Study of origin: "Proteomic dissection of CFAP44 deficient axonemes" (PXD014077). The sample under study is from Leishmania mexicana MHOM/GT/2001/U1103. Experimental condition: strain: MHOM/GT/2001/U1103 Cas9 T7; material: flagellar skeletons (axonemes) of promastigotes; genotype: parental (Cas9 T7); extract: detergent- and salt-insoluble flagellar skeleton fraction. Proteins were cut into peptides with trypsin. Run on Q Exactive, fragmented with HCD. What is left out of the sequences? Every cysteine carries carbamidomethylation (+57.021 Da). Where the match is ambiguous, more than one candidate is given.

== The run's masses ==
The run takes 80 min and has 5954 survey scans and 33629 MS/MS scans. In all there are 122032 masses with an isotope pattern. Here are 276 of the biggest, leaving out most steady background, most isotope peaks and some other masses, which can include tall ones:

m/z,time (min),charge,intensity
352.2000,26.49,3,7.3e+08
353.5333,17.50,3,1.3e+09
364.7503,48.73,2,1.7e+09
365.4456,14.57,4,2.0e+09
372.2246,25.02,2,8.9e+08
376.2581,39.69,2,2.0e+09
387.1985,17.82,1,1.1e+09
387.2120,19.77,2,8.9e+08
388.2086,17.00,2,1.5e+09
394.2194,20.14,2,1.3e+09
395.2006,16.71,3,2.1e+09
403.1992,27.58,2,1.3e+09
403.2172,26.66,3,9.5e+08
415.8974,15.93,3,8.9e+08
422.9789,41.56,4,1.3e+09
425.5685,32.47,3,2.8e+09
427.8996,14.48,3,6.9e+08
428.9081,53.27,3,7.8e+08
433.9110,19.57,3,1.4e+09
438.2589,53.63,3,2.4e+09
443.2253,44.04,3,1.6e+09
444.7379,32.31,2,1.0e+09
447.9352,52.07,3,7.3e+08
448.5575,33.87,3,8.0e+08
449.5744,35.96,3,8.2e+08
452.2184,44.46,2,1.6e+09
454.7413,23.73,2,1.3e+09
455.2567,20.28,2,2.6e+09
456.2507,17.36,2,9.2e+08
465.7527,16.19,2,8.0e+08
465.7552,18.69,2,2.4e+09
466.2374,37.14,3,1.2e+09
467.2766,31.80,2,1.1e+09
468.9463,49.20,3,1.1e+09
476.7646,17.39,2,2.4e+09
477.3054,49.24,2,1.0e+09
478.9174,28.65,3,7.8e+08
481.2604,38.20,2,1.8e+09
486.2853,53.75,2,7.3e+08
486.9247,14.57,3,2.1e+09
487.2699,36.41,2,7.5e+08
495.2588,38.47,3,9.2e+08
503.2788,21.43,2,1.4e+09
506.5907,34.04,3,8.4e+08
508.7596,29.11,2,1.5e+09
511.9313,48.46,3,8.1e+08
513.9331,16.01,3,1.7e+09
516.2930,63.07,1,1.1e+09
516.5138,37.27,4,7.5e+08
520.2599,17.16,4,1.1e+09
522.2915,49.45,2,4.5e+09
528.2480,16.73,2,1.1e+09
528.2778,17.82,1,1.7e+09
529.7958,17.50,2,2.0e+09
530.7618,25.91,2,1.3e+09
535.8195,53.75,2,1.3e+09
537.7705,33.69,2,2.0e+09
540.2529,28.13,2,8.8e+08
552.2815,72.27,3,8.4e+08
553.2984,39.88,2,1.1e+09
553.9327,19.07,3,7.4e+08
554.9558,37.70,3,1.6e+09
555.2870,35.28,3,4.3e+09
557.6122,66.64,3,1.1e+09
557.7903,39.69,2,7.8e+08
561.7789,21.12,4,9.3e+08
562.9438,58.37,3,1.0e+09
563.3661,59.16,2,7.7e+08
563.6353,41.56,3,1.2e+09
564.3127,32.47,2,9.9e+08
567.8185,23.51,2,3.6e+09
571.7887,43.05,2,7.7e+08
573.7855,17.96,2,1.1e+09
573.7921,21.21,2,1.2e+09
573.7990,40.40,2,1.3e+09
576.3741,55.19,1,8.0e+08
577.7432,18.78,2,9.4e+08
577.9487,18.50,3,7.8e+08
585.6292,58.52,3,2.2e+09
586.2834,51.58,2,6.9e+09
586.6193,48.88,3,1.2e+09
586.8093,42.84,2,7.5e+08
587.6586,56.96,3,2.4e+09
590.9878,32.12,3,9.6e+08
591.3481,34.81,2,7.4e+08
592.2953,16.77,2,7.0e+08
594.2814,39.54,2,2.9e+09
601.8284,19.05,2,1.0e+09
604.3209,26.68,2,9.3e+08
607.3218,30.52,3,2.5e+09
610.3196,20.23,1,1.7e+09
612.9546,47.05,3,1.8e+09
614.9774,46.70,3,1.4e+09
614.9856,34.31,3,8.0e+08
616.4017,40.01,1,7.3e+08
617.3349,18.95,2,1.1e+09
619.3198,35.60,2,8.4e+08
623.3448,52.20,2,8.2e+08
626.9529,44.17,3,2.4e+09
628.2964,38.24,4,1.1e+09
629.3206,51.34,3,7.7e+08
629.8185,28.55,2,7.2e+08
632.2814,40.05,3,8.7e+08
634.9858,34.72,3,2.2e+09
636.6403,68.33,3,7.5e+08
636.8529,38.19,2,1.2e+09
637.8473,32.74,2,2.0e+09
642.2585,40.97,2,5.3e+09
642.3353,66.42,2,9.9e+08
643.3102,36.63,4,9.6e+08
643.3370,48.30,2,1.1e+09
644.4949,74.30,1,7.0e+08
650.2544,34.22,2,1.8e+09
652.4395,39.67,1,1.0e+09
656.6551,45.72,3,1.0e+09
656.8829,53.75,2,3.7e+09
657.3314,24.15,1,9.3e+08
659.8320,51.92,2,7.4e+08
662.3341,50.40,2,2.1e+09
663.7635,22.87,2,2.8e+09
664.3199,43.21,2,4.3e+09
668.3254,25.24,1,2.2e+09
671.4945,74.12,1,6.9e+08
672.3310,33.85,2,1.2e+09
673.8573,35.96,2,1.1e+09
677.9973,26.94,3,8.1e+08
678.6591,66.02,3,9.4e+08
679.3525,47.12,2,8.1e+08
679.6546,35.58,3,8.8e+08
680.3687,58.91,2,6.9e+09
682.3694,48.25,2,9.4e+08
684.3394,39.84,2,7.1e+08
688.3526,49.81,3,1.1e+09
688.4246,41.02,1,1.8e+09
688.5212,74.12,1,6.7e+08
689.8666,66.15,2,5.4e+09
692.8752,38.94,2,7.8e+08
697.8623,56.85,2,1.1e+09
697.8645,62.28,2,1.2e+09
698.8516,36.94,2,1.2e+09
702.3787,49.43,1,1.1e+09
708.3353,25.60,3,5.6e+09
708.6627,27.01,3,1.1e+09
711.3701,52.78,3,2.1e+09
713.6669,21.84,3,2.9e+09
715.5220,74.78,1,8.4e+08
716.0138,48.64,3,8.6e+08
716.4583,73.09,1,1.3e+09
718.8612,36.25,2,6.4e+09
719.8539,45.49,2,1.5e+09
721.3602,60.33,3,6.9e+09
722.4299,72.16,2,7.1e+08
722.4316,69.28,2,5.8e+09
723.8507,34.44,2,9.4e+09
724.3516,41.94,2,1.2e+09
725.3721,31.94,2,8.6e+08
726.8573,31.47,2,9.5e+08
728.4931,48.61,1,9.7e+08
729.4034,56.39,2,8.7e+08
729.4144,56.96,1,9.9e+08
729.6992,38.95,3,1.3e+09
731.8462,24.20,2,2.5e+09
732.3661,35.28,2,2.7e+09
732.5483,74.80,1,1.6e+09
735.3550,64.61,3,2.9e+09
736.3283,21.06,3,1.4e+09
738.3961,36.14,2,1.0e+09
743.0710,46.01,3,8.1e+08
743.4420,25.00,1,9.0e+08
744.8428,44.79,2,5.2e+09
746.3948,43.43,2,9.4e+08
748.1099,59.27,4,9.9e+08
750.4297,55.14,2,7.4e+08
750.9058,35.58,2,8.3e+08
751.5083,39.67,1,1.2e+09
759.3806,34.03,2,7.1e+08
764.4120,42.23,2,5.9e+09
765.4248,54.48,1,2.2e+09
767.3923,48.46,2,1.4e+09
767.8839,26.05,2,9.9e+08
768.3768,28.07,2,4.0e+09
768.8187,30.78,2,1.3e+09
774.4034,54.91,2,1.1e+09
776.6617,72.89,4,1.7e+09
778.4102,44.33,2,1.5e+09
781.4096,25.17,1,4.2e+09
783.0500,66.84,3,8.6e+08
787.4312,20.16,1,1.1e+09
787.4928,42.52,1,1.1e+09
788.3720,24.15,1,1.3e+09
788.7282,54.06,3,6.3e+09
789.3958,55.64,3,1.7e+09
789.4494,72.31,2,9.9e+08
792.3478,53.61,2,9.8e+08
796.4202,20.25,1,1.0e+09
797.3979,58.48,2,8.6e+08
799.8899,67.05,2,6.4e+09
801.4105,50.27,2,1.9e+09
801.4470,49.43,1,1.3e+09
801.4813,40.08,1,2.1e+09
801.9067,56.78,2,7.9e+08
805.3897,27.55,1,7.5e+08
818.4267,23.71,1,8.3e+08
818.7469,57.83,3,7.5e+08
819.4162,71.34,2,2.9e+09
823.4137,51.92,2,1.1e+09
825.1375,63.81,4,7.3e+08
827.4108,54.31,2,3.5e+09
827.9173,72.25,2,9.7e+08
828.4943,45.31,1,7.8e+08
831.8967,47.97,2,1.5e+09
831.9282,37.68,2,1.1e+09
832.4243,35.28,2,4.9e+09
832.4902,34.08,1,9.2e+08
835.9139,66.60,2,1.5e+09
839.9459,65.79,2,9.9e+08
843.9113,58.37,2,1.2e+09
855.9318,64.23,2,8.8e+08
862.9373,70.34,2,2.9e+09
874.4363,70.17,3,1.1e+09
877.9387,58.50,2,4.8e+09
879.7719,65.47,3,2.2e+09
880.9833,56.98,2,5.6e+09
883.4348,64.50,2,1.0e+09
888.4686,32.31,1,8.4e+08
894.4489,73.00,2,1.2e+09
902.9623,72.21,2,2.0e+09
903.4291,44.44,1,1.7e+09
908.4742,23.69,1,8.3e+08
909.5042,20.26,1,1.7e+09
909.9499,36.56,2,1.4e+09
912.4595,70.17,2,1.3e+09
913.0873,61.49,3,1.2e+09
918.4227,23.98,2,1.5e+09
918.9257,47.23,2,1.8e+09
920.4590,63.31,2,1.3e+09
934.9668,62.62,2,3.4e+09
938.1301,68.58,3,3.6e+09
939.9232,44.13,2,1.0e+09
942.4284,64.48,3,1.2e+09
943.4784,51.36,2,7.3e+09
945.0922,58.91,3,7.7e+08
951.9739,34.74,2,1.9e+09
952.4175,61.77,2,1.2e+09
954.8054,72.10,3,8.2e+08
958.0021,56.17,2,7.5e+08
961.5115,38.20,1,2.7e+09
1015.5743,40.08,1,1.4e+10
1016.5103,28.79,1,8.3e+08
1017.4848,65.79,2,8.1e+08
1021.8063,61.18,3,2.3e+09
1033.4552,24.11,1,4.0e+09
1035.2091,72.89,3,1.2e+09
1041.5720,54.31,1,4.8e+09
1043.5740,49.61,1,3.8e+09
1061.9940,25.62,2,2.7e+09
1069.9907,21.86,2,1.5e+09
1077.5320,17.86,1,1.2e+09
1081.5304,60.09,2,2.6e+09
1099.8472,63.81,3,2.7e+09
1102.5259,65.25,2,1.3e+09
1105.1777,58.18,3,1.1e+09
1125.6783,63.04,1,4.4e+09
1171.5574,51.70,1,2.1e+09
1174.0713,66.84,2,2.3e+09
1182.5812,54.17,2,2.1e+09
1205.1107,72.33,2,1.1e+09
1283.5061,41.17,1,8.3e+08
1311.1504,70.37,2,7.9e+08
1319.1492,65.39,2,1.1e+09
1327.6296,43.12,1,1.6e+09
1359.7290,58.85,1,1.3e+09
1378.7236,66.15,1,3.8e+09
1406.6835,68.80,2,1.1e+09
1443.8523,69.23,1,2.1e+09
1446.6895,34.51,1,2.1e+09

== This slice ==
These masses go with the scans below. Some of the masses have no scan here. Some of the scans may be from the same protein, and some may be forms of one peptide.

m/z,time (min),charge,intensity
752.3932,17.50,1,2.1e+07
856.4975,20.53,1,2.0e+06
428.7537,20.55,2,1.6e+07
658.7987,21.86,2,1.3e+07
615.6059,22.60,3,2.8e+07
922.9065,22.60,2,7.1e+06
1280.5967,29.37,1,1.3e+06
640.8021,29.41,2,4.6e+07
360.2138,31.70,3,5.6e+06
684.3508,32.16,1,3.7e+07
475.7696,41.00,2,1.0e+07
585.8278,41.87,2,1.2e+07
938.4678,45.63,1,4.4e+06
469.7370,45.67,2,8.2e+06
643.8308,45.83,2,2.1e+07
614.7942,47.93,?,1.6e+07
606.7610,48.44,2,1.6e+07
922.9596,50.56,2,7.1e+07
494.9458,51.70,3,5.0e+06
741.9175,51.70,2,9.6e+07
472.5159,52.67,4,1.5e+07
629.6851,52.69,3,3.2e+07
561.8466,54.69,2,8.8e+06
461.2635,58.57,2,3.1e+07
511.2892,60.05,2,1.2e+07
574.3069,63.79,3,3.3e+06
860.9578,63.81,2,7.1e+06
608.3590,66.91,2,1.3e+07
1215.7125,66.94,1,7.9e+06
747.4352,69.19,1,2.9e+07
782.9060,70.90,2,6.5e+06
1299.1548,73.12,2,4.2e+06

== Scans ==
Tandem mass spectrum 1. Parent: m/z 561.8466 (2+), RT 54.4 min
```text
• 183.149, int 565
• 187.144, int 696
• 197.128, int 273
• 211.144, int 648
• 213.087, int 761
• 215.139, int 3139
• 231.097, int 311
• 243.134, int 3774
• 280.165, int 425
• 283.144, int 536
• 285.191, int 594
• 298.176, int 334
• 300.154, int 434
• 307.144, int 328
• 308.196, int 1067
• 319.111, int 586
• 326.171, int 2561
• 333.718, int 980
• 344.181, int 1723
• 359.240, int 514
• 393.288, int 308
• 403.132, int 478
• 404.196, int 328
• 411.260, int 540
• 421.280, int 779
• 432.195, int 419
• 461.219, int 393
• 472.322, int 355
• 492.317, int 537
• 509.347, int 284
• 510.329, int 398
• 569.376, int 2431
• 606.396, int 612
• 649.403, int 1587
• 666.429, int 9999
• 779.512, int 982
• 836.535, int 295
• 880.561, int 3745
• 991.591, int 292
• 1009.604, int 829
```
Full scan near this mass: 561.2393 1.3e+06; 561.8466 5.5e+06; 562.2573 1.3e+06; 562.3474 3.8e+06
ID: IETLPPIIAR, probability 99%
Protein: RNA helicase (LMXM_05_0140, E9AKB8)
Peak assignments:
* 666.429 = y6
* 243.134 = b2
* 880.561 = y8
* 215.139 = a2
* 326.171 = b3-H2O
* 569.376 = y5
* 344.181 = b3
* 649.403 = y6-NH3
* 308.196 = int(LPP)
* 779.512 = y7
* 333.718 = y6²⁺
* 1009.604 = y9
* 421.280 = int(LPPI)
* 213.087 = int(ET-H2O)
* 211.144 = int(LP)
* 285.191 = y5²⁺
* 183.149 = int(LP-CO)
* 492.317 = int(PPIIA)
* 359.240 = y3
* 472.322 = y4
* 231.097 = int(ET)
* 991.591 = y9-H2O

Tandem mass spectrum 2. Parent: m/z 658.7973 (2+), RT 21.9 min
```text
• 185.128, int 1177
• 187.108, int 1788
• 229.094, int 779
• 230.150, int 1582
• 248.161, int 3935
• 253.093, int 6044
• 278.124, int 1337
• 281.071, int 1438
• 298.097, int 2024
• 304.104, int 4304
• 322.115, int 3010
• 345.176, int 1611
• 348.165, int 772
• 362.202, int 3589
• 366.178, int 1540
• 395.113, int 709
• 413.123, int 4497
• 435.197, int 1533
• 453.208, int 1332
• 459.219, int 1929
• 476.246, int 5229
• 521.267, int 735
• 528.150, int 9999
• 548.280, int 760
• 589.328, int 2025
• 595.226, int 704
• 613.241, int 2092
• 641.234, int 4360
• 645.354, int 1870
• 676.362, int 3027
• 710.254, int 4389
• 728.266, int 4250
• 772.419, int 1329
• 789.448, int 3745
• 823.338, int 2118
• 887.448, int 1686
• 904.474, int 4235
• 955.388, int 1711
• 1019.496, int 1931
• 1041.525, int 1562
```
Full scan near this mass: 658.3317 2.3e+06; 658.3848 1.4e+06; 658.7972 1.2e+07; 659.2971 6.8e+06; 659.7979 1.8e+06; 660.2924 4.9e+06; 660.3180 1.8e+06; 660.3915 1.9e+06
ID: DCHDLSINNTK, probability 99%
Protein: RNA helicase (LMXM_05_0140, E9AKB8)
Peak assignments:
* 528.150 = b4
* 253.093 = int(HD)
* 476.246 = y4
* 413.123 = b3
* 710.254 = b6-H2O
* 641.234 = b5
* 728.266 = b6
* 904.474 = y8
* 248.161 = y2
* 789.448 = y7
* 362.202 = y3
* 676.362 = y6
* 823.338 = b7-H2O
* 613.241 = a5
* 589.328 = y5
* 298.097 = int(CH)
* 459.219 = y4-NH3
* 955.388 = b8
* 887.448 = y8-NH3
* 345.176 = y3-NH3
* 230.150 = y2-H2O
* 1041.525 = y9
* 366.178 = int(HDL)
* 453.208 = int(HDLS)
* 772.419 = y7-NH3
* 229.094 = int(NN)
* 521.267 = y9²⁺
* 395.113 = b3-H2O

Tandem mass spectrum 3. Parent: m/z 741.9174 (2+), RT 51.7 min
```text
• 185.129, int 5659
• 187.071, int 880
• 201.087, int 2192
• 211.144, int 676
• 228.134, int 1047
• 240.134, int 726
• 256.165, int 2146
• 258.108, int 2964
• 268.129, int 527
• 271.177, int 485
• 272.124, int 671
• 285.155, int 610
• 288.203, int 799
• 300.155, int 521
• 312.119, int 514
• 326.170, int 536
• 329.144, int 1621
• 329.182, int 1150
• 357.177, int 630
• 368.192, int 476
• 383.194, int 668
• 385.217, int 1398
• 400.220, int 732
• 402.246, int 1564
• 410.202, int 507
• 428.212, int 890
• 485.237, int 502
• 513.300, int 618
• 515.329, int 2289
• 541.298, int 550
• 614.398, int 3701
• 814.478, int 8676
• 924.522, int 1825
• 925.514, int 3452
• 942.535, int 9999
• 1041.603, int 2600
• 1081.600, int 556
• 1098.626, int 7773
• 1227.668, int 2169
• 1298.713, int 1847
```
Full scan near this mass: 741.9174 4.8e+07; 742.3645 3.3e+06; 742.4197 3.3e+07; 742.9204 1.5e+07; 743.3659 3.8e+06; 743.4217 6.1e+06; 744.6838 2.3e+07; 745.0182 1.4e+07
ID: LAAEGVQAEVINLR, probability 99%
Protein: Pyruvate dehydrogenase E1 component subunit beta (LMXM_25_1710, E9AXQ3)
Peak assignments:
* 942.535 = y8
* 814.478 = y7
* 1098.626 = y10
* 185.129 = b2
* 614.398 = y5
* 925.514 = y8-NH3
* 258.108 = int(AEG)
* 1041.603 = y9
* 515.329 = y4
* 201.087 = int(AE)
* 1227.668 = y11
* 256.165 = b3
* 1298.713 = y12
* 924.522 = y8-H2O
* 329.144 = int(QAE)
* 402.246 = y3
* 385.217 = y3-NH3
* 228.134 = int(VQ)
* 428.212 = int(VQAE)
* 187.071 = int(EG)
* 288.203 = y2
* 272.124 = int(AAE)
* 357.177 = int(AEGV)
* 513.300 = a6
* 285.155 = int(GVQ)
* 541.298 = b6
* 300.155 = int(AEV)
* 271.177 = y2-NH3

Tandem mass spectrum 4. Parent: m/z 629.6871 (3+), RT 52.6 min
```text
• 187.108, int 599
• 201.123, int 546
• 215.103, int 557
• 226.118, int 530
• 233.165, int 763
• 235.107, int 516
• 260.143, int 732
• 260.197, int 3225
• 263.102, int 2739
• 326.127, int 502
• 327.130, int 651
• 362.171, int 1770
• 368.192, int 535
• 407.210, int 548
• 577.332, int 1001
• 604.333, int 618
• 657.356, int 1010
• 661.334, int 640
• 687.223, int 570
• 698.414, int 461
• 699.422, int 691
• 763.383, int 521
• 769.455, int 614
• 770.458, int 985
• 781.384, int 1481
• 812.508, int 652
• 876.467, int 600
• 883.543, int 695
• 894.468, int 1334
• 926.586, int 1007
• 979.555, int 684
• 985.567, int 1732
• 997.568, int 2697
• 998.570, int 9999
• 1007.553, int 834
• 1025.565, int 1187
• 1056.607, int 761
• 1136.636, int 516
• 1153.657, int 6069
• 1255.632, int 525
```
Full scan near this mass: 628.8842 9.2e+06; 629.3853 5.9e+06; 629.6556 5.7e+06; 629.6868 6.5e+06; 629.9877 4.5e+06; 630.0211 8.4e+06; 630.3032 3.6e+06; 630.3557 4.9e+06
ID: MKFDVLPAPTREEILK, probability 90%
Protein: RNA helicase (LMXM_05_0140, E9AKB8)
Peak assignments:
* 1153.657 = y10
* 260.197 = y2
* 362.171 = int(FDV)
* 985.567 = y8
* 577.332 = y10²⁺
* 1056.607 = y9
* 260.143 = b2
* 769.455 = y6-H2O
* 407.210 = b3
* 1136.636 = y10-NH3

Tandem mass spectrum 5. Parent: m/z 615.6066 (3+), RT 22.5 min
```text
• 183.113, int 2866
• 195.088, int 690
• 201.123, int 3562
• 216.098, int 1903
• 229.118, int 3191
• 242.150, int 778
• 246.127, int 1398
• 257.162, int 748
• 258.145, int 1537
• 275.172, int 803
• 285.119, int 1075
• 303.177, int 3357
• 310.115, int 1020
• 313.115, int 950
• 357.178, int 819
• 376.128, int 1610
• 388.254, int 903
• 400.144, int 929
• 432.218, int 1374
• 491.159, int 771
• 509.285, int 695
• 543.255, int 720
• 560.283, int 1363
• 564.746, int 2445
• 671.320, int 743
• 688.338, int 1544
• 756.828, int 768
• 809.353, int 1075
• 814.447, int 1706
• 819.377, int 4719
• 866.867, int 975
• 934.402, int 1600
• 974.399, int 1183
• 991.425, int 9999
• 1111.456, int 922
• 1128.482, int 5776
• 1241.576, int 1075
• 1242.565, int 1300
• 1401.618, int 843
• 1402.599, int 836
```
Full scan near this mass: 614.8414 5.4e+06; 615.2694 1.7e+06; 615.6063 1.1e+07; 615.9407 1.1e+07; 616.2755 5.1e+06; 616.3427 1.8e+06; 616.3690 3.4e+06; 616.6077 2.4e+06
ID: LDSQCLHGDMQQEQR, probability 99%
Protein: RNA helicase (LMXM_05_0140, E9AKB8)
Peak assignments:
* 991.425 = y8
* 1128.482 = y9
* 819.377 = y6
* 201.123 = a2
* 303.177 = y2
* 229.118 = b2
* 564.746 = y9²⁺
* 216.098 = int(SQ)
* 376.128 = int(SQC)
* 934.402 = y7
* 688.338 = y5
* 432.218 = y3
* 560.283 = y4
* 974.399 = y8-NH3
* 1241.576 = y10
* 310.115 = int(HGD)
* 1111.456 = y9-NH3
* 543.255 = y4-NH3
* 195.088 = int(HG)

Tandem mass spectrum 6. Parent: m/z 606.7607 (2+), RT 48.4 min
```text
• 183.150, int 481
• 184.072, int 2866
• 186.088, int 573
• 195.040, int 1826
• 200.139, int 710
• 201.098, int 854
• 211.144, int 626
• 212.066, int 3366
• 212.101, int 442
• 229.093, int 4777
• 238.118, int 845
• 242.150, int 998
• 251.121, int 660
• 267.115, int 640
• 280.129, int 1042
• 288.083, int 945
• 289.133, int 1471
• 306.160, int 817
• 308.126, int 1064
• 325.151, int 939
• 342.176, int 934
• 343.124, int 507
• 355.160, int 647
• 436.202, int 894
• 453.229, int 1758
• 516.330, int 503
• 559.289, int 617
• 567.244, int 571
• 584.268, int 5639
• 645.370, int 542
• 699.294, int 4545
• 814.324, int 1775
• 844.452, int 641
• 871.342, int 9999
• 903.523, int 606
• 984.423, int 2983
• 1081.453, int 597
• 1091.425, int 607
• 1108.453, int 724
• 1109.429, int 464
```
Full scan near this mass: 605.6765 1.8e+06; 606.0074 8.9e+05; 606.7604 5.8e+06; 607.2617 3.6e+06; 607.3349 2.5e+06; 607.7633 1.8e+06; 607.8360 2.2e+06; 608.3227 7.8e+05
ID: NNLGDDMFMR, probability 99%
Protein: RNA helicase (LMXM_05_0140, E9AKB8)
Peak assignments:
* 871.342 = y7
* 584.268 = y4
* 229.093 = b2
* 699.294 = y5
* 212.066 = b2-NH3
* 984.423 = y8
* 814.324 = y6
* 453.229 = y3
* 289.133 = y2-NH3
* 288.083 = int(GDD)
* 325.151 = b3-NH3
* 342.176 = b3
* 436.202 = y3-NH3
* 201.098 = a2
* 306.160 = y2
* 1081.453 = y9-NH3
* 567.244 = y4-NH3

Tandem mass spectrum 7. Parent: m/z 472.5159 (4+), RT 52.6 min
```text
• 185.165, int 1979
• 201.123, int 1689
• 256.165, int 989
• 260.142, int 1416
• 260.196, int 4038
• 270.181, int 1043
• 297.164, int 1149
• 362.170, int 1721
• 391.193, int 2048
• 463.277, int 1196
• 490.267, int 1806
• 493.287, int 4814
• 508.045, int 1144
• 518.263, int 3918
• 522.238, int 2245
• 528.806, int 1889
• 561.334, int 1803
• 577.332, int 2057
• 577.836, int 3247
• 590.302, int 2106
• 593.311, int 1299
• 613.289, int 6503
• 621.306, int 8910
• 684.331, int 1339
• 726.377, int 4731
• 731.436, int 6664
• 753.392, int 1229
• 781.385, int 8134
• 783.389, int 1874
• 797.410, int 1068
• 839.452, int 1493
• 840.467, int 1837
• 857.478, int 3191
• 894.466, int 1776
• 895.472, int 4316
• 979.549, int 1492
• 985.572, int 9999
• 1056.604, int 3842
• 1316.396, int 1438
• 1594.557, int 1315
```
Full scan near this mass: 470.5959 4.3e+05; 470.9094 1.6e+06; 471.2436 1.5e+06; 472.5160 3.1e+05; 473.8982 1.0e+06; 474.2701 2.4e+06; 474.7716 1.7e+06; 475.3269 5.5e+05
The same neutral mass as scan 4, in a different charge state and at about the same time. The peaks in common include scan 4's b2, y2, y8, y9 and y10²⁺.
ID: MKFDVLPAPTREEILK, probability 90%
Protein: RNA helicase (LMXM_05_0140, E9AKB8)
Peak assignments:
* 985.572 = y8
* 621.306 = b5
* 613.289 = int(PTREE)
* 493.287 = y8²⁺
* 726.377 = int(PTREEI)
* 260.196 = y2
* 1056.604 = y9
* 522.238 = b4
* 577.332 = y10²⁺
* 528.806 = y9²⁺
* 490.267 = int(KFDV)
* 362.170 = int(FDV)
* 260.142 = b2
* 593.311 = a5

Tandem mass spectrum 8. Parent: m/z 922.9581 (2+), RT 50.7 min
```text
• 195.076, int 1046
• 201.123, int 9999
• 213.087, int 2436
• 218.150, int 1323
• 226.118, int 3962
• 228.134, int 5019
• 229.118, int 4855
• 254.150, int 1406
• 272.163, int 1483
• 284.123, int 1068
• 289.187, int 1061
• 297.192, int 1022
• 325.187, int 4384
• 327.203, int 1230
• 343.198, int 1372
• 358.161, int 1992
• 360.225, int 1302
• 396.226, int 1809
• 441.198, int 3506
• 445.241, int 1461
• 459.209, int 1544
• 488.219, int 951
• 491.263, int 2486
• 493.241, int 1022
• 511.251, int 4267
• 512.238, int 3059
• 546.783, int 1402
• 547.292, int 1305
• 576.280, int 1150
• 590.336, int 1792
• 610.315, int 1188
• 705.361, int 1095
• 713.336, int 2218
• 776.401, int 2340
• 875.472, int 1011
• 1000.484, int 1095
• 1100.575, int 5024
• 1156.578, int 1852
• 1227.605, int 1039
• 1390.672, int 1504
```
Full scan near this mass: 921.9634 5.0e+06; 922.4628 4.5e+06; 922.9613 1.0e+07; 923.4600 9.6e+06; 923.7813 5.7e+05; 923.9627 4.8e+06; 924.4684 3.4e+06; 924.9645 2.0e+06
ID: DIETASQPQVADVMAAAK, probability 99%
Protein: Pyruvate dehydrogenase E1 component subunit beta (LMXM_25_1710, E9AXQ3)
Peak assignments:
* 201.123 = a2
* 1100.575 = y11
* 228.134 = int(QV)
* 229.118 = b2
* 325.187 = int(PQV)
* 511.251 = int(PQVAD)
* 226.118 = int(QP)
* 441.198 = b4-H2O
* 512.238 = b5-H2O
* 491.263 = y5
* 776.401 = y8
* 358.161 = b3
* 396.226 = int(PQVA)
* 590.336 = y6
* 459.209 = b4
* 272.163 = y3-NH3
* 343.198 = y4-NH3
* 218.150 = y2
* 360.225 = y4
* 705.361 = y7
* 289.187 = y3
* 875.472 = y9

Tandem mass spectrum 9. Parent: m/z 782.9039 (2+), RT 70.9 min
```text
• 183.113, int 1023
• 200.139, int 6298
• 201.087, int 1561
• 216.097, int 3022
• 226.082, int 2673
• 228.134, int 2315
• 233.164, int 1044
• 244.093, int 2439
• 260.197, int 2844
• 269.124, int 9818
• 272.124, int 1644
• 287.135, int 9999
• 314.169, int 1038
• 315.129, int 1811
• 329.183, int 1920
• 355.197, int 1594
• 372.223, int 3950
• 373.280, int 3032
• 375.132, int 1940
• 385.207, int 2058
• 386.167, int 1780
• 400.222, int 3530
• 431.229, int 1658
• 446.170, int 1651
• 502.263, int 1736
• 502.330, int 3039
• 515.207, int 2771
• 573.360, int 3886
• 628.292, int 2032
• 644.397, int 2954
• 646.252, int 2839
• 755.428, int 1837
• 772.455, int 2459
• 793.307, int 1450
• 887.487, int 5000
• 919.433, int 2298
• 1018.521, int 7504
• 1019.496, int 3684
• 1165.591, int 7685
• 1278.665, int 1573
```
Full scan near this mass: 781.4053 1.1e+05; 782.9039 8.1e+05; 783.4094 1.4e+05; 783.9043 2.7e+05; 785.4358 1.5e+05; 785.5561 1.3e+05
ID: ATNLFMDQAAELLK, probability 99%
Protein: RNA helicase (LMXM_05_0140, E9AKB8)
Peak assignments:
* 287.135 = b3
* 269.124 = b3-H2O
* 1165.591 = y10
* 1018.521 = y9
* 200.139 = int(NL-CO)
* 887.487 = y8
* 372.223 = a4
* 573.360 = y5
* 400.222 = b4
* 373.280 = y3
* 216.097 = int(TN)
* 644.397 = y6
* 260.197 = y2
* 772.455 = y7
* 244.093 = int(DQ)
* 228.134 = int(NL)
* 385.207 = int(AAEL)
* 375.132 = int(MDQ)
* 329.183 = int(TNL)
* 755.428 = y7-NH3
* 315.129 = int(DQA)
* 386.167 = int(DQAA)
* 446.170 = int(MDQA)
* 272.124 = int(AAE)
* 1278.665 = y11
* 201.087 = int(AE)
* 314.169 = int(AEL)

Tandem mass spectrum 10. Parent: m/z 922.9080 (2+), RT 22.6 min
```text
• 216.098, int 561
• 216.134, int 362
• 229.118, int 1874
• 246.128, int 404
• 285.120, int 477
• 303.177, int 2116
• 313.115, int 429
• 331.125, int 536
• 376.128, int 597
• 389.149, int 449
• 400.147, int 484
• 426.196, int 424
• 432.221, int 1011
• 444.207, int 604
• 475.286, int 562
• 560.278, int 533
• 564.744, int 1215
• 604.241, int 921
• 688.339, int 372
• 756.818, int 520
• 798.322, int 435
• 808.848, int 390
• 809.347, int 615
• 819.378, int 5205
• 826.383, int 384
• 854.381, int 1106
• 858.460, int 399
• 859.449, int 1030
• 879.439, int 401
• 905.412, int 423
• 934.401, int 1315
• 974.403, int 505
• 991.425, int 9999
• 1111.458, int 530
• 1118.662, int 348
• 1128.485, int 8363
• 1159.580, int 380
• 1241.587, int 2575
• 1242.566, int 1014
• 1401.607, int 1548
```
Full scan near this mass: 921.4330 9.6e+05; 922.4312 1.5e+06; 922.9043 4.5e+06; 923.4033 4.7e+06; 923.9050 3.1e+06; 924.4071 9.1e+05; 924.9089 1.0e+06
Same neutral mass as scan 5, in a different charge state and at about the same time. Shared peaks include scan 5's y4, y5, y6, y7, y8, y9, y9²⁺ and y10.
ID: LDSQCLHGDMQQEQR, probability 99%
Protein: RNA helicase (LMXM_05_0140, E9AKB8)
Peak assignments:
* 991.425 = y8
* 1128.485 = y9
* 819.378 = y6
* 1241.587 = y10
* 303.177 = y2
* 229.118 = b2
* 1401.607 = y11
* 934.401 = y7
* 564.744 = y9²⁺
* 854.381 = b7
* 432.221 = y3
* 604.241 = b5
* 809.347 = y13²⁺ 13C
* 444.207 = b4
* 376.128 = int(SQC)
* 216.098 = int(SQ)
* 331.125 = int(DSQ)
* 560.278 = y4
* 1111.458 = y9-NH3
* 756.818 = y12-NH3²⁺
* 974.403 = y8-NH3
* 313.115 = int(DSQ-H2O)
* 426.196 = b4-H2O
* 808.848 = y13²⁺
* 826.383 = a7
* 688.339 = y5

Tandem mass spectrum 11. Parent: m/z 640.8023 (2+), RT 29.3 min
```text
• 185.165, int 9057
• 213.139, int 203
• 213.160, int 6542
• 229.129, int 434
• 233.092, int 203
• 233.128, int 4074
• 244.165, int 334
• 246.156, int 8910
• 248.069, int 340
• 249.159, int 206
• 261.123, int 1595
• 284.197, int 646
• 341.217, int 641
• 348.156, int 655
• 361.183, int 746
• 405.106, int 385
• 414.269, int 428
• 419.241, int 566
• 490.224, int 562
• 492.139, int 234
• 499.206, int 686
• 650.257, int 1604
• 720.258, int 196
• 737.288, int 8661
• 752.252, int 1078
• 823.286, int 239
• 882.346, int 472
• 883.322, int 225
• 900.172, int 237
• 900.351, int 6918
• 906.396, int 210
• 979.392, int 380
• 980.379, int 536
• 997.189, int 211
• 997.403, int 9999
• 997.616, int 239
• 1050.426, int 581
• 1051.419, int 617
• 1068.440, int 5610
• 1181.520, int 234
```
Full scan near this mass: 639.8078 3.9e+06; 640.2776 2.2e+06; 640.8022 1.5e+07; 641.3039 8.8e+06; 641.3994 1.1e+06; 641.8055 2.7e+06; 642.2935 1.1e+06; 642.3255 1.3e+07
ID: VIAPYSCEDAR, probability 99%
Protein: Pyruvate dehydrogenase E1 component subunit beta (LMXM_25_1710, E9AXQ3)
Peak assignments:
* 997.403 = y8
* 185.165 = a2
* 246.156 = y2
* 737.288 = y6
* 900.351 = y7
* 213.160 = b2
* 1068.440 = y9
* 233.128 = int(PY-CO)
* 650.257 = y5
* 261.123 = int(PY)
* 752.252 = int(PYSCED)
* 361.183 = y3
* 499.206 = y8²⁺
* 348.156 = int(PYS)
* 284.197 = b3
* 1051.419 = y9-NH3
* 1050.426 = y9-H2O
* 490.224 = y4
* 980.379 = y8-NH3
* 882.346 = y7-H2O
* 229.129 = y2-NH3
* 405.106 = int(CED)
* 979.392 = y8-H2O
* 248.069 = int(SC)
* 492.139 = int(SCED)
* 1181.520 = y10
* 883.322 = y7-NH3
* 720.258 = y6-NH3

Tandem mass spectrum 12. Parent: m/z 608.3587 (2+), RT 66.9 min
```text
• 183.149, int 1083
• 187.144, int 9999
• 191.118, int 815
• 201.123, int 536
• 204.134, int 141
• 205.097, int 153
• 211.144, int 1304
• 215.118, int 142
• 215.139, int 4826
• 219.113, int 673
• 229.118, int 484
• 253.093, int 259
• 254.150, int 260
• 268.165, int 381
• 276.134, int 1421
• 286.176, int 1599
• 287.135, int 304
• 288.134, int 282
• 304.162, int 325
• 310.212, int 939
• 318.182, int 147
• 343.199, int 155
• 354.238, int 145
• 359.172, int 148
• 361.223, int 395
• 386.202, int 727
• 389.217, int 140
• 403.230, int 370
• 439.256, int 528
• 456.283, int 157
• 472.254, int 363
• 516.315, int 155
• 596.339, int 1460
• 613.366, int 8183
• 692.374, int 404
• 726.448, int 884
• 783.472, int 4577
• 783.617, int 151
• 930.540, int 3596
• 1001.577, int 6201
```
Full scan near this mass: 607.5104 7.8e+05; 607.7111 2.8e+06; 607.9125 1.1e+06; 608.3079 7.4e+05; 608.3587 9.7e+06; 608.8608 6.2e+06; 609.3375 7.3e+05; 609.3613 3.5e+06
ID: TLAFGIPIVER, probability 99%
Protein: RNA helicase (LMXM_05_0140, E9AKB8)
Peak assignments:
* 187.144 = a2
* 613.366 = y5
* 1001.577 = y9
* 215.139 = b2
* 783.472 = y7
* 930.540 = y8
* 286.176 = b3
* 596.339 = y5-NH3
* 276.134 = int(AFG)
* 211.144 = int(IP)
* 183.149 = int(IP-CO)
* 310.212 = int(PIV)
* 726.448 = y6
* 191.118 = int(AF-CO)
* 386.202 = y3-NH3
* 219.113 = int(AF)
* 201.123 = int(VE-CO)
* 439.256 = int(PIVE)
* 229.118 = int(VE)
* 268.165 = b3-H2O
* 403.230 = y3
* 472.254 = b5-H2O
* 304.162 = y2
* 287.135 = y2-NH3
* 516.315 = y4
* 205.097 = int(FG)
* 318.182 = int(FGI)
* 389.217 = int(LAFG)

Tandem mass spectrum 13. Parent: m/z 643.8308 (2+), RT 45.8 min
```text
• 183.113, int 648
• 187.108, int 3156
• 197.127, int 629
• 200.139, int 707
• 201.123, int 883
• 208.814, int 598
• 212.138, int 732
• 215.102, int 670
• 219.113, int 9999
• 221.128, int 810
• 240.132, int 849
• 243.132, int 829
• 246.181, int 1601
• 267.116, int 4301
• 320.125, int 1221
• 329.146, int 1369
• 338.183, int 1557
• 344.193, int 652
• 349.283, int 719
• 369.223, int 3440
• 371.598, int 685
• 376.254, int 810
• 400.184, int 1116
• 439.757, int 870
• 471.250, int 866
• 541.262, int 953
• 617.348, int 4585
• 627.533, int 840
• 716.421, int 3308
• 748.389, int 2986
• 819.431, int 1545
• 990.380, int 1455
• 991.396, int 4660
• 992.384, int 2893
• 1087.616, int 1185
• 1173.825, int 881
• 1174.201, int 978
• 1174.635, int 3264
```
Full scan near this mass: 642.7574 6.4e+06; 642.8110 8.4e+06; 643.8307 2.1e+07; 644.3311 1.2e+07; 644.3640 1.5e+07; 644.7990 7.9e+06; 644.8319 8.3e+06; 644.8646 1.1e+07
ID: no peptide assigned

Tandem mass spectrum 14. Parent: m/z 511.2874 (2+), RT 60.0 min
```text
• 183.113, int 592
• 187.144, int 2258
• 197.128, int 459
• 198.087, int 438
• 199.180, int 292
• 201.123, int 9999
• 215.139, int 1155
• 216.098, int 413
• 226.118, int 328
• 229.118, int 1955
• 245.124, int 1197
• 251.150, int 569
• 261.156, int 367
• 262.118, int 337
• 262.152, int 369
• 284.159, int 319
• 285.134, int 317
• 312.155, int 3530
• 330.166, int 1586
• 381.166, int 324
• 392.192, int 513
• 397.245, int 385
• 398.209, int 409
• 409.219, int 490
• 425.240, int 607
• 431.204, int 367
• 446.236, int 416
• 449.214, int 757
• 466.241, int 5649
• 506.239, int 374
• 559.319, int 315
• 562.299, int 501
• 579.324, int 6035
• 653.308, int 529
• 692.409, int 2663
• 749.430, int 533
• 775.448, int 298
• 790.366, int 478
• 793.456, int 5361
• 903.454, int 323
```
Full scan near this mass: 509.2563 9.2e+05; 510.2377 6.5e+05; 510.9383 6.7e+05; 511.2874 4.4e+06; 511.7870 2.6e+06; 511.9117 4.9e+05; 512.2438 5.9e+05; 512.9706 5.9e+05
ID: DITLIGFSR, probability 99%
Protein: Pyruvate dehydrogenase E1 component subunit beta (LMXM_25_1710, E9AXQ3)
Peak assignments:
* 201.123 = a2
* 579.324 = y5
* 466.241 = y4
* 793.456 = y7
* 312.155 = b3-H2O
* 692.409 = y6
* 187.144 = int(IT-CO)
* 229.118 = b2
* 330.166 = b3
* 245.124 = y2-NH3
* 215.139 = int(IT)
* 449.214 = y4-NH3
* 425.240 = b4-H2O
* 392.192 = y3-NH3
* 562.299 = y5-NH3
* 409.219 = y3
* 197.128 = int(IT-H2O)
* 262.152 = y2
* 775.448 = y7-H2O

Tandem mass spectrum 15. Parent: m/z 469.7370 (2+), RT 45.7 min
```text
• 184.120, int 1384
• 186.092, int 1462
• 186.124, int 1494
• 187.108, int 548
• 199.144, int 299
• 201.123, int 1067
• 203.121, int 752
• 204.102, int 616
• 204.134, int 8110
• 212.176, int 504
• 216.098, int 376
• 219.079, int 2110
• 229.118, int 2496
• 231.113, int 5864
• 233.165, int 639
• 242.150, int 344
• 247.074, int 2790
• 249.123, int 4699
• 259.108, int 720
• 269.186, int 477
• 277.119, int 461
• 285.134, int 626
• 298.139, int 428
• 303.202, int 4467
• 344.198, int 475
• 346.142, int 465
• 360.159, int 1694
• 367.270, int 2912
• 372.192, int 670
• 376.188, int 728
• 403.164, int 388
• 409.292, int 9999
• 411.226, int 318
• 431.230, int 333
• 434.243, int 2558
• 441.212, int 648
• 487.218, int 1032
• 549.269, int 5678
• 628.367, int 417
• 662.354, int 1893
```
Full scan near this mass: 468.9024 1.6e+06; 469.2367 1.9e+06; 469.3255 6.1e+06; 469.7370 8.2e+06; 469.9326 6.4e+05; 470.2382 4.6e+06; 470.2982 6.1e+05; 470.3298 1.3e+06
ID: EFIDMVGK, probability 99%
Protein: RNA helicase (LMXM_05_0140, E9AKB8)
Peak assignments:
* 204.134 = y2
* 549.269 = y5
* 249.123 = a2
* 303.202 = y3
* 247.074 = int(DM)
* 434.243 = y4
* 229.118 = int(ID)
* 219.079 = int(DM-CO)
* 662.354 = y6
* 360.159 = int(IDM)
* 186.124 = y2-H2O
* 201.123 = int(ID-CO)
* 487.218 = b4-H2O
* 376.188 = int(FID)
* 259.108 = b2-H2O
* 372.192 = b3-H2O
* 187.108 = y2-NH3
* 346.142 = int(DMV)
* 277.119 = b2
* 403.164 = int(DMVG)

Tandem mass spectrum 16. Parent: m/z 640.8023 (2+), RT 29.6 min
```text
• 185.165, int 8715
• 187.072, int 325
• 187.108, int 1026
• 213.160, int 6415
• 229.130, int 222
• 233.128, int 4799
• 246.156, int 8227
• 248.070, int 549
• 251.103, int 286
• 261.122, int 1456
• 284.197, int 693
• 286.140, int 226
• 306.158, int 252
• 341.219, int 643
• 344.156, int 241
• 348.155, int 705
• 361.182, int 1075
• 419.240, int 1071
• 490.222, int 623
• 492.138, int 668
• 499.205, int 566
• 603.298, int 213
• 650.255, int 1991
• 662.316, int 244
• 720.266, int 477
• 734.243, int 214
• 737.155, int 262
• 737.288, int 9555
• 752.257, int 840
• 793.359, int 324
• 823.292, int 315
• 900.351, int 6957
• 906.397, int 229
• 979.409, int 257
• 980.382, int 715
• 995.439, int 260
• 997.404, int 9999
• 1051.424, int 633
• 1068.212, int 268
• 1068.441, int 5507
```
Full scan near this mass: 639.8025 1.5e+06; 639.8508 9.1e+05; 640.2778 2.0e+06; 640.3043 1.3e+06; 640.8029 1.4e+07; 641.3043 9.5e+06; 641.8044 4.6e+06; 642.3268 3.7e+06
The same precursor as scan 11 and at about the same time. Shared peaks include that scan's y3, y4, y5, y6, y7, y8, y8²⁺ and y9.
ID: VIAPYSCEDAR, probability 99%
Protein: Pyruvate dehydrogenase E1 component subunit beta (LMXM_25_1710, E9AXQ3)
Peak assignments:
* 997.404 = y8
* 737.288 = y6
* 185.165 = a2
* 246.156 = y2
* 900.351 = y7
* 213.160 = b2
* 1068.441 = y9
* 233.128 = int(PY-CO)
* 650.255 = y5
* 261.122 = int(PY)
* 361.182 = y3
* 752.257 = int(PYSCED)
* 980.382 = y8-NH3
* 348.155 = int(PYS)
* 284.197 = b3
* 492.138 = int(SCED)
* 1051.424 = y9-NH3
* 490.222 = y4
* 499.205 = y8²⁺
* 248.070 = int(SC)
* 720.266 = y6-NH3
* 187.072 = int(DA)
* 251.103 = int(YS)
* 344.156 = y3-NH3
* 229.130 = y2-NH3

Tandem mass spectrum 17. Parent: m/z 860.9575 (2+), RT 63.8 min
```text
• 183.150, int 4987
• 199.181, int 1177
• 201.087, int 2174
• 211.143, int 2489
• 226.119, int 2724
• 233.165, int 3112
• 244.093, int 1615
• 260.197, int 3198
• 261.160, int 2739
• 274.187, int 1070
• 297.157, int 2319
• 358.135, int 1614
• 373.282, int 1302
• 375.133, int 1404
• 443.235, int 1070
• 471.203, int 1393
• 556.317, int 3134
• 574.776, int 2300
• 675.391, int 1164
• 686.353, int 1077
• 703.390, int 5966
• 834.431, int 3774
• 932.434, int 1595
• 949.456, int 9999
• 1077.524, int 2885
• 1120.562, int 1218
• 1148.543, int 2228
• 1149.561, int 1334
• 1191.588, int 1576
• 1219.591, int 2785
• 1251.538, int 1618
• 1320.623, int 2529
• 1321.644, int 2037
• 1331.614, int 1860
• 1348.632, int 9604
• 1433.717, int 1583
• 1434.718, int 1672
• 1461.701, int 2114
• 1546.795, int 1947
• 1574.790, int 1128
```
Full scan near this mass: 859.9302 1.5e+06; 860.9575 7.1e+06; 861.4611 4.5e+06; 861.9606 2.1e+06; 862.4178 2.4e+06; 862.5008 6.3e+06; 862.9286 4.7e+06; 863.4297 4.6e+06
Against scan 9, this peptide measures about 156.11 Da heavier. Shared peaks include scan 9's y2 and y3. Shifted by that mass: scan 9's b3 to 443.235 (b4 here), b4 to 556.317 (b5 here).
ID: RATNLFMDQAAELLK, probability 99%
Protein: RNA helicase (LMXM_05_0140, E9AKB8)
Peak assignments:
* 949.456 = b8
* 1348.632 = b12
* 703.390 = b6
* 834.431 = b7
* 260.197 = y2
* 556.317 = b5
* 233.165 = int(LF-CO)
* 1077.524 = b9
* 1219.591 = b11
* 261.160 = int(LF)
* 574.776 = b10²⁺
* 1148.543 = b10
* 201.087 = int(AE)
* 1461.701 = b13
* 1546.795 = y14-H2O
* 1331.614 = b12-NH3
* 1434.718 = a13 13C
* 244.093 = int(DQ)
* 932.434 = b8-NH3
* 1433.717 = a13
* 1191.588 = a11
* 375.133 = int(MDQ)
* 373.282 = y3
* 1120.562 = a10
* 675.391 = a6
* 1574.790 = b14
* 686.353 = b6-NH3
* 443.235 = b4

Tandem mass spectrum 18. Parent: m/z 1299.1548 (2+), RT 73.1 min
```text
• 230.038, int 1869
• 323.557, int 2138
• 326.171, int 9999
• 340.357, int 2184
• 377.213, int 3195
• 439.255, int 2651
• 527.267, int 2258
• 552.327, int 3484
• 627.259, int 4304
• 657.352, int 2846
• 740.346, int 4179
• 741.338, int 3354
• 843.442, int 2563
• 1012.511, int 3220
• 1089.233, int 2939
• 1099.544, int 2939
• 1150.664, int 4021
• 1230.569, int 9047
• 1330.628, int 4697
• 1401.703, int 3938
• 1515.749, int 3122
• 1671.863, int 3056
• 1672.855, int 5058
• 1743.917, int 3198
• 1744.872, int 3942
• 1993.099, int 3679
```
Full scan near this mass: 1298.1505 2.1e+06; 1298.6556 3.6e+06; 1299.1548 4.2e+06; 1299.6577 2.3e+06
ID: DADPVEILASALAVMSGYTSNITTR picked at isotope +2, probability 90%
Protein: RNA helicase (LMXM_05_0140, E9AKB8)
Peak assignments:
* 326.171 = int(PVE)
* 1230.569 = y11
* 1672.855 = y16 13C
* 627.259 = b6
* 740.346 = b7
* 1012.511 = y9
* 377.213 = y3
* 1671.863 = y16
* 1099.544 = y10
* 439.255 = int(PVEI)

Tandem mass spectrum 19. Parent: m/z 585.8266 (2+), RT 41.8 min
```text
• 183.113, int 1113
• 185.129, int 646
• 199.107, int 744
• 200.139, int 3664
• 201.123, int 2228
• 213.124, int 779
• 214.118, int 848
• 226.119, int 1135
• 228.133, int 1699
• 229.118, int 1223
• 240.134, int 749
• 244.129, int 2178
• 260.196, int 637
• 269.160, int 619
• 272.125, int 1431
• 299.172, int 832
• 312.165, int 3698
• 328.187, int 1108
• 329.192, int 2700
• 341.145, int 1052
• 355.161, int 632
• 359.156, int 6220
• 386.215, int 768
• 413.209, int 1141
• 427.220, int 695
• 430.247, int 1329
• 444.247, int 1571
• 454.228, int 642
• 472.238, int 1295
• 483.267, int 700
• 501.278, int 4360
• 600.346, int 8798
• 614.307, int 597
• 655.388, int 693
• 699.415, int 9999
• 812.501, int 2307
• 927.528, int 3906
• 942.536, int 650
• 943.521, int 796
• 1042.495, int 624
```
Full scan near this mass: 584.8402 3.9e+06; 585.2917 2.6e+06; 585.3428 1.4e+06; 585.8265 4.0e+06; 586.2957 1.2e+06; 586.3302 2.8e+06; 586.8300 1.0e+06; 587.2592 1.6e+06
ID: SGVDIVVATPGR, probability 99%
Protein: RNA helicase (LMXM_05_0140, E9AKB8)
Peak assignments:
* 699.415 = y7
* 600.346 = y6
* 359.156 = b4
* 501.278 = y5
* 927.528 = y9
* 312.165 = y3-NH3
* 329.192 = y3
* 812.501 = y8
* 201.123 = int(DI-CO)
* 244.129 = b3
* 444.247 = a5
* 272.125 = int(GVD)
* 472.238 = b5
* 229.118 = int(DI)
* 413.209 = y4-NH3
* 226.119 = b3-H2O
* 328.187 = int(VDI)
* 341.145 = b4-H2O
* 199.107 = int(TP)
* 483.267 = y5-H2O
* 454.228 = b5-H2O

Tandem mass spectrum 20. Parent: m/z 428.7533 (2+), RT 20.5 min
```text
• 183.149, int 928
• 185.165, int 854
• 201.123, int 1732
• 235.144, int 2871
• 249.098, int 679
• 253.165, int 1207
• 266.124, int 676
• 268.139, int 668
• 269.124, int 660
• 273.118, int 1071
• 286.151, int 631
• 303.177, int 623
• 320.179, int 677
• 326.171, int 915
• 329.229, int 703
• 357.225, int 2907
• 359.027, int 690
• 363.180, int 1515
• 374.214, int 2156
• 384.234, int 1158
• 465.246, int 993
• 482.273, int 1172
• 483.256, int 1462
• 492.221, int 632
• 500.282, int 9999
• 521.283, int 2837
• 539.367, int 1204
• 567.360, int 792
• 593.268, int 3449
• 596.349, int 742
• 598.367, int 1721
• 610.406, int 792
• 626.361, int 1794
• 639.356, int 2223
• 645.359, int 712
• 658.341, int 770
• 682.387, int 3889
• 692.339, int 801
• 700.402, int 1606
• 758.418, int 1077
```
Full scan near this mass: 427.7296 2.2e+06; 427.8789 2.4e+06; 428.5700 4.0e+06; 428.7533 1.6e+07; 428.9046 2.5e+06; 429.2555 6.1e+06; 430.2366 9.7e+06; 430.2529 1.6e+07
ID: SLRPLDR, probability 98%
Protein: Pyruvate dehydrogenase E1 component subunit beta (LMXM_25_1710, E9AXQ3)
Peak assignments:
* 500.282 = y4
* 682.387 = b6
* 357.225 = b3
* 639.356 = y5-NH3
* 201.123 = b2
* 483.256 = y4-NH3
* 539.367 = a5
* 482.273 = y4-H2O
* 273.118 = y2-NH3
* 326.171 = int(PLD)
* 567.360 = b5
* 329.229 = a3
* 320.179 = y5-NH3²⁺
Probable second peptide in the scan: VQRLEHFAQR, charge 3, m/z 428.57; its peaks: y2 303.177, y3 374.214, b3 384.234, y4 521.283, b5 626.361, y5 658.341

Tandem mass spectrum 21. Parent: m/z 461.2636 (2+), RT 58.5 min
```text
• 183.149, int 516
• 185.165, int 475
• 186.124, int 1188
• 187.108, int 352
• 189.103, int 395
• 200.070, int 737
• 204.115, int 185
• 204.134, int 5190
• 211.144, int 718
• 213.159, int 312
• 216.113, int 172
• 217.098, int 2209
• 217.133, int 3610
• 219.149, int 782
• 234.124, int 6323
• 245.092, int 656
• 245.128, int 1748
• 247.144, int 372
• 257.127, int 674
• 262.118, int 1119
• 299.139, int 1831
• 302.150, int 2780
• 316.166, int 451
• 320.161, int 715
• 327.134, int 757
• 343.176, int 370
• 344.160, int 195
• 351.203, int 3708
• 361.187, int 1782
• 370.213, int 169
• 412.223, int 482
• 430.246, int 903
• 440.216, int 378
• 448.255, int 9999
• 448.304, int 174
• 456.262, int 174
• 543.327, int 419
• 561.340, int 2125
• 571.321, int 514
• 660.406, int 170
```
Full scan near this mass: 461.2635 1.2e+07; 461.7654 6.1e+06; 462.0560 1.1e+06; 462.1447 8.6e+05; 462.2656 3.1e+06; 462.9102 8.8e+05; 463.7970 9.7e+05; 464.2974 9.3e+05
ID: NFVIPFGK, probability 99%
Protein: Pyruvate dehydrogenase E1 component subunit beta (LMXM_25_1710, E9AXQ3)
Peak assignments:
* 448.255 = y4
* 234.124 = a2
* 204.134 = y2
* 351.203 = y3
* 217.133 = int(PF-CO)
* 302.150 = int(PFG)
* 561.340 = y5
* 361.187 = b3
* 245.128 = int(PF)
* 186.124 = y2-H2O
* 262.118 = b2
* 430.246 = y4-H2O
* 219.149 = int(FV-CO)
* 211.144 = int(IP)
* 245.092 = b2-NH3
* 183.149 = int(IP-CO)
* 571.321 = b5
* 185.165 = int(VI-CO)
* 543.327 = a5
* 247.144 = int(FV)
* 343.176 = b3-H2O
* 187.108 = y2-NH3
* 213.159 = int(VI)
* 344.160 = b3-NH3
* 456.262 = b4-H2O
* 660.406 = y6

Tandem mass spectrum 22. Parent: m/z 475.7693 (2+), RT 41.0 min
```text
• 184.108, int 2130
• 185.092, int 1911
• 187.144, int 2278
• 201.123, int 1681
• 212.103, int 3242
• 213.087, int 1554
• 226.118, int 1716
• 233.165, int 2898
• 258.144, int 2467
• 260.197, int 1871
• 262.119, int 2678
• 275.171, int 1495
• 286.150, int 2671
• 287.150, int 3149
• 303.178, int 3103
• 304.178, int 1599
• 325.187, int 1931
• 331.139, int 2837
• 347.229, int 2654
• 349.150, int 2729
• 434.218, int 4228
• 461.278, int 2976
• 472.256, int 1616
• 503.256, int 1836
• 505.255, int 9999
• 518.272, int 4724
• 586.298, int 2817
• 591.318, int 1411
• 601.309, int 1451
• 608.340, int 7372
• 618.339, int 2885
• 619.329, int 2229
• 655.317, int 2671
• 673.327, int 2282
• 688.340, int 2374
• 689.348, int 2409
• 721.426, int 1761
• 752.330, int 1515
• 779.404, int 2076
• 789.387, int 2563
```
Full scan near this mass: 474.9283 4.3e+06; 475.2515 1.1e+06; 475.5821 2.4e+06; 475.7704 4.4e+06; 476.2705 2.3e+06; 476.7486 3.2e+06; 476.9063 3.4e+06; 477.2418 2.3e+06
ID: QTIFNSIK, probability 99%
Protein: Pyruvate dehydrogenase E1 component subunit beta (LMXM_25_1710, E9AXQ3)
Peak assignments:
* 608.340 = y5
* 212.103 = b2-H2O
* 331.139 = int(FNS-H2O)
* 586.298 = b5-H2O
* 349.150 = int(FNS)
* 347.229 = y3
* 673.327 = b6-H2O
* 325.187 = b3-H2O
* 260.197 = y2
* 721.426 = y6
* 472.256 = b4-H2O
* 213.087 = b2-NH3
* 591.318 = y5-NH3

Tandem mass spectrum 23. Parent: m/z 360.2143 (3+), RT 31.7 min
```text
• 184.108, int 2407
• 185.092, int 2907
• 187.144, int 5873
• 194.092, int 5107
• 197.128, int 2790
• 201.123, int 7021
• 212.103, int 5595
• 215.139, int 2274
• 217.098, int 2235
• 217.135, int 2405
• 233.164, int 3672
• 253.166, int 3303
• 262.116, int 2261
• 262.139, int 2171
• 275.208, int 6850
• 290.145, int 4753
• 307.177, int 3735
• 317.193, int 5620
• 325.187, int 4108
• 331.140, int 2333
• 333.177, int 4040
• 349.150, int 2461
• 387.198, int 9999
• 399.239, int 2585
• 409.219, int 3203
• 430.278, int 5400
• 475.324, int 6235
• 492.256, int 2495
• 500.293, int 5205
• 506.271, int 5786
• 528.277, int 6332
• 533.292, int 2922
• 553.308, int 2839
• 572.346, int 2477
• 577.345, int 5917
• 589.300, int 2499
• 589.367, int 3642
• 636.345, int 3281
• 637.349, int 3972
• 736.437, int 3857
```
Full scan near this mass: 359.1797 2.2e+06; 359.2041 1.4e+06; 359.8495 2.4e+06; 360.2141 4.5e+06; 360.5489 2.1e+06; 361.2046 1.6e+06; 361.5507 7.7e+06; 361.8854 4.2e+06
ID: QTIFNSIKK, probability 99%
Protein: Pyruvate dehydrogenase E1 component subunit beta (LMXM_25_1710, E9AXQ3)
Peak assignments:
* 275.208 = y2
* 475.324 = y4
* 212.103 = b2-H2O
* 325.187 = b3-H2O
* 736.437 = y6
* 589.367 = y5
* 572.346 = y5-NH3
* 349.150 = int(FNS)
* 331.140 = int(FNS-H2O)

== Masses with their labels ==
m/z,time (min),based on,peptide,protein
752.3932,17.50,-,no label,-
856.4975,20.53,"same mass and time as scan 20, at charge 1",SLRPLDR,Pyruvate dehydrogenase E1 component subunit beta (E9AXQ3)
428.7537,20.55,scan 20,SLRPLDR,Pyruvate dehydrogenase E1 component subunit beta (E9AXQ3)
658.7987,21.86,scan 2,DCHDLSINNTK,RNA helicase (E9AKB8)
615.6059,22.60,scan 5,LDSQCLHGDMQQEQR,RNA helicase (E9AKB8)
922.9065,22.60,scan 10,LDSQCLHGDMQQEQR,RNA helicase (E9AKB8)
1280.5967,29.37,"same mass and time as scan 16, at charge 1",VIAPYSCEDAR,Pyruvate dehydrogenase E1 component subunit beta (E9AXQ3)
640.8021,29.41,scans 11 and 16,VIAPYSCEDAR,Pyruvate dehydrogenase E1 component subunit beta (E9AXQ3)
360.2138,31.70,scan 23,QTIFNSIKK,Pyruvate dehydrogenase E1 component subunit beta (E9AXQ3)
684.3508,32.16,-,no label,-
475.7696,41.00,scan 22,QTIFNSIK,Pyruvate dehydrogenase E1 component subunit beta (E9AXQ3)
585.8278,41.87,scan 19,SGVDIVVATPGR,RNA helicase (E9AKB8)
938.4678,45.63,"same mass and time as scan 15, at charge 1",EFIDMVGK,RNA helicase (E9AKB8)
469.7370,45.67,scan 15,EFIDMVGK,RNA helicase (E9AKB8)
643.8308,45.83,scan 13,no label,-
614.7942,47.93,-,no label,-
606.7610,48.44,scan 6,NNLGDDMFMR,RNA helicase (E9AKB8)
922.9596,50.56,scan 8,DIETASQPQVADVMAAAK,Pyruvate dehydrogenase E1 component subunit beta (E9AXQ3)
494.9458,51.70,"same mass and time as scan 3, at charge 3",LAAEGVQAEVINLR,Pyruvate dehydrogenase E1 component subunit beta (E9AXQ3)
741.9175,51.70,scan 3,LAAEGVQAEVINLR,Pyruvate dehydrogenase E1 component subunit beta (E9AXQ3)
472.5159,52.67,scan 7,MKFDVLPAPTREEILK,RNA helicase (E9AKB8)
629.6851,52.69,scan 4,MKFDVLPAPTREEILK,RNA helicase (E9AKB8)
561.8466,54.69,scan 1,IETLPPIIAR,RNA helicase (E9AKB8)
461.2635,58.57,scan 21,NFVIPFGK,Pyruvate dehydrogenase E1 component subunit beta (E9AXQ3)
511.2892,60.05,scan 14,DITLIGFSR,Pyruvate dehydrogenase E1 component subunit beta (E9AXQ3)
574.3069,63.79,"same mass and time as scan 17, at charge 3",RATNLFMDQAAELLK,RNA helicase (E9AKB8)
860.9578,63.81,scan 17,RATNLFMDQAAELLK,RNA helicase (E9AKB8)
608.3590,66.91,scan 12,TLAFGIPIVER,RNA helicase (E9AKB8)
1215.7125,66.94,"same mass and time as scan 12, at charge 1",TLAFGIPIVER,RNA helicase (E9AKB8)
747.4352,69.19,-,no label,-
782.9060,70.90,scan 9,ATNLFMDQAAELLK,RNA helicase (E9AKB8)
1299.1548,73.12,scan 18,DADPVEILASALAVMSGYTSNITTR picked at isotope +2,RNA helicase (E9AKB8)

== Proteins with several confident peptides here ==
- Scans 1, 2, 4, 5, 6, 7, 9, 10, 12, 15, 17, 18 and 19: 11 peptides of RNA helicase (LMXM_05_0140, E9AKB8). These scans cover residues 137-147, 207-218, 298-305, 353-378, 460-475, 491-530, 561-570 and 608-617 of its 684 residues.
- Scans 3, 8, 11, 14, 16, 20, 21, 22 and 23: 8 peptides of Pyruvate dehydrogenase E1 component subunit beta (LMXM_25_1710, E9AXQ3). These scans cover residues 166-176, 212-219, 228-236, 248-277 and 329-346 of its 350 residues.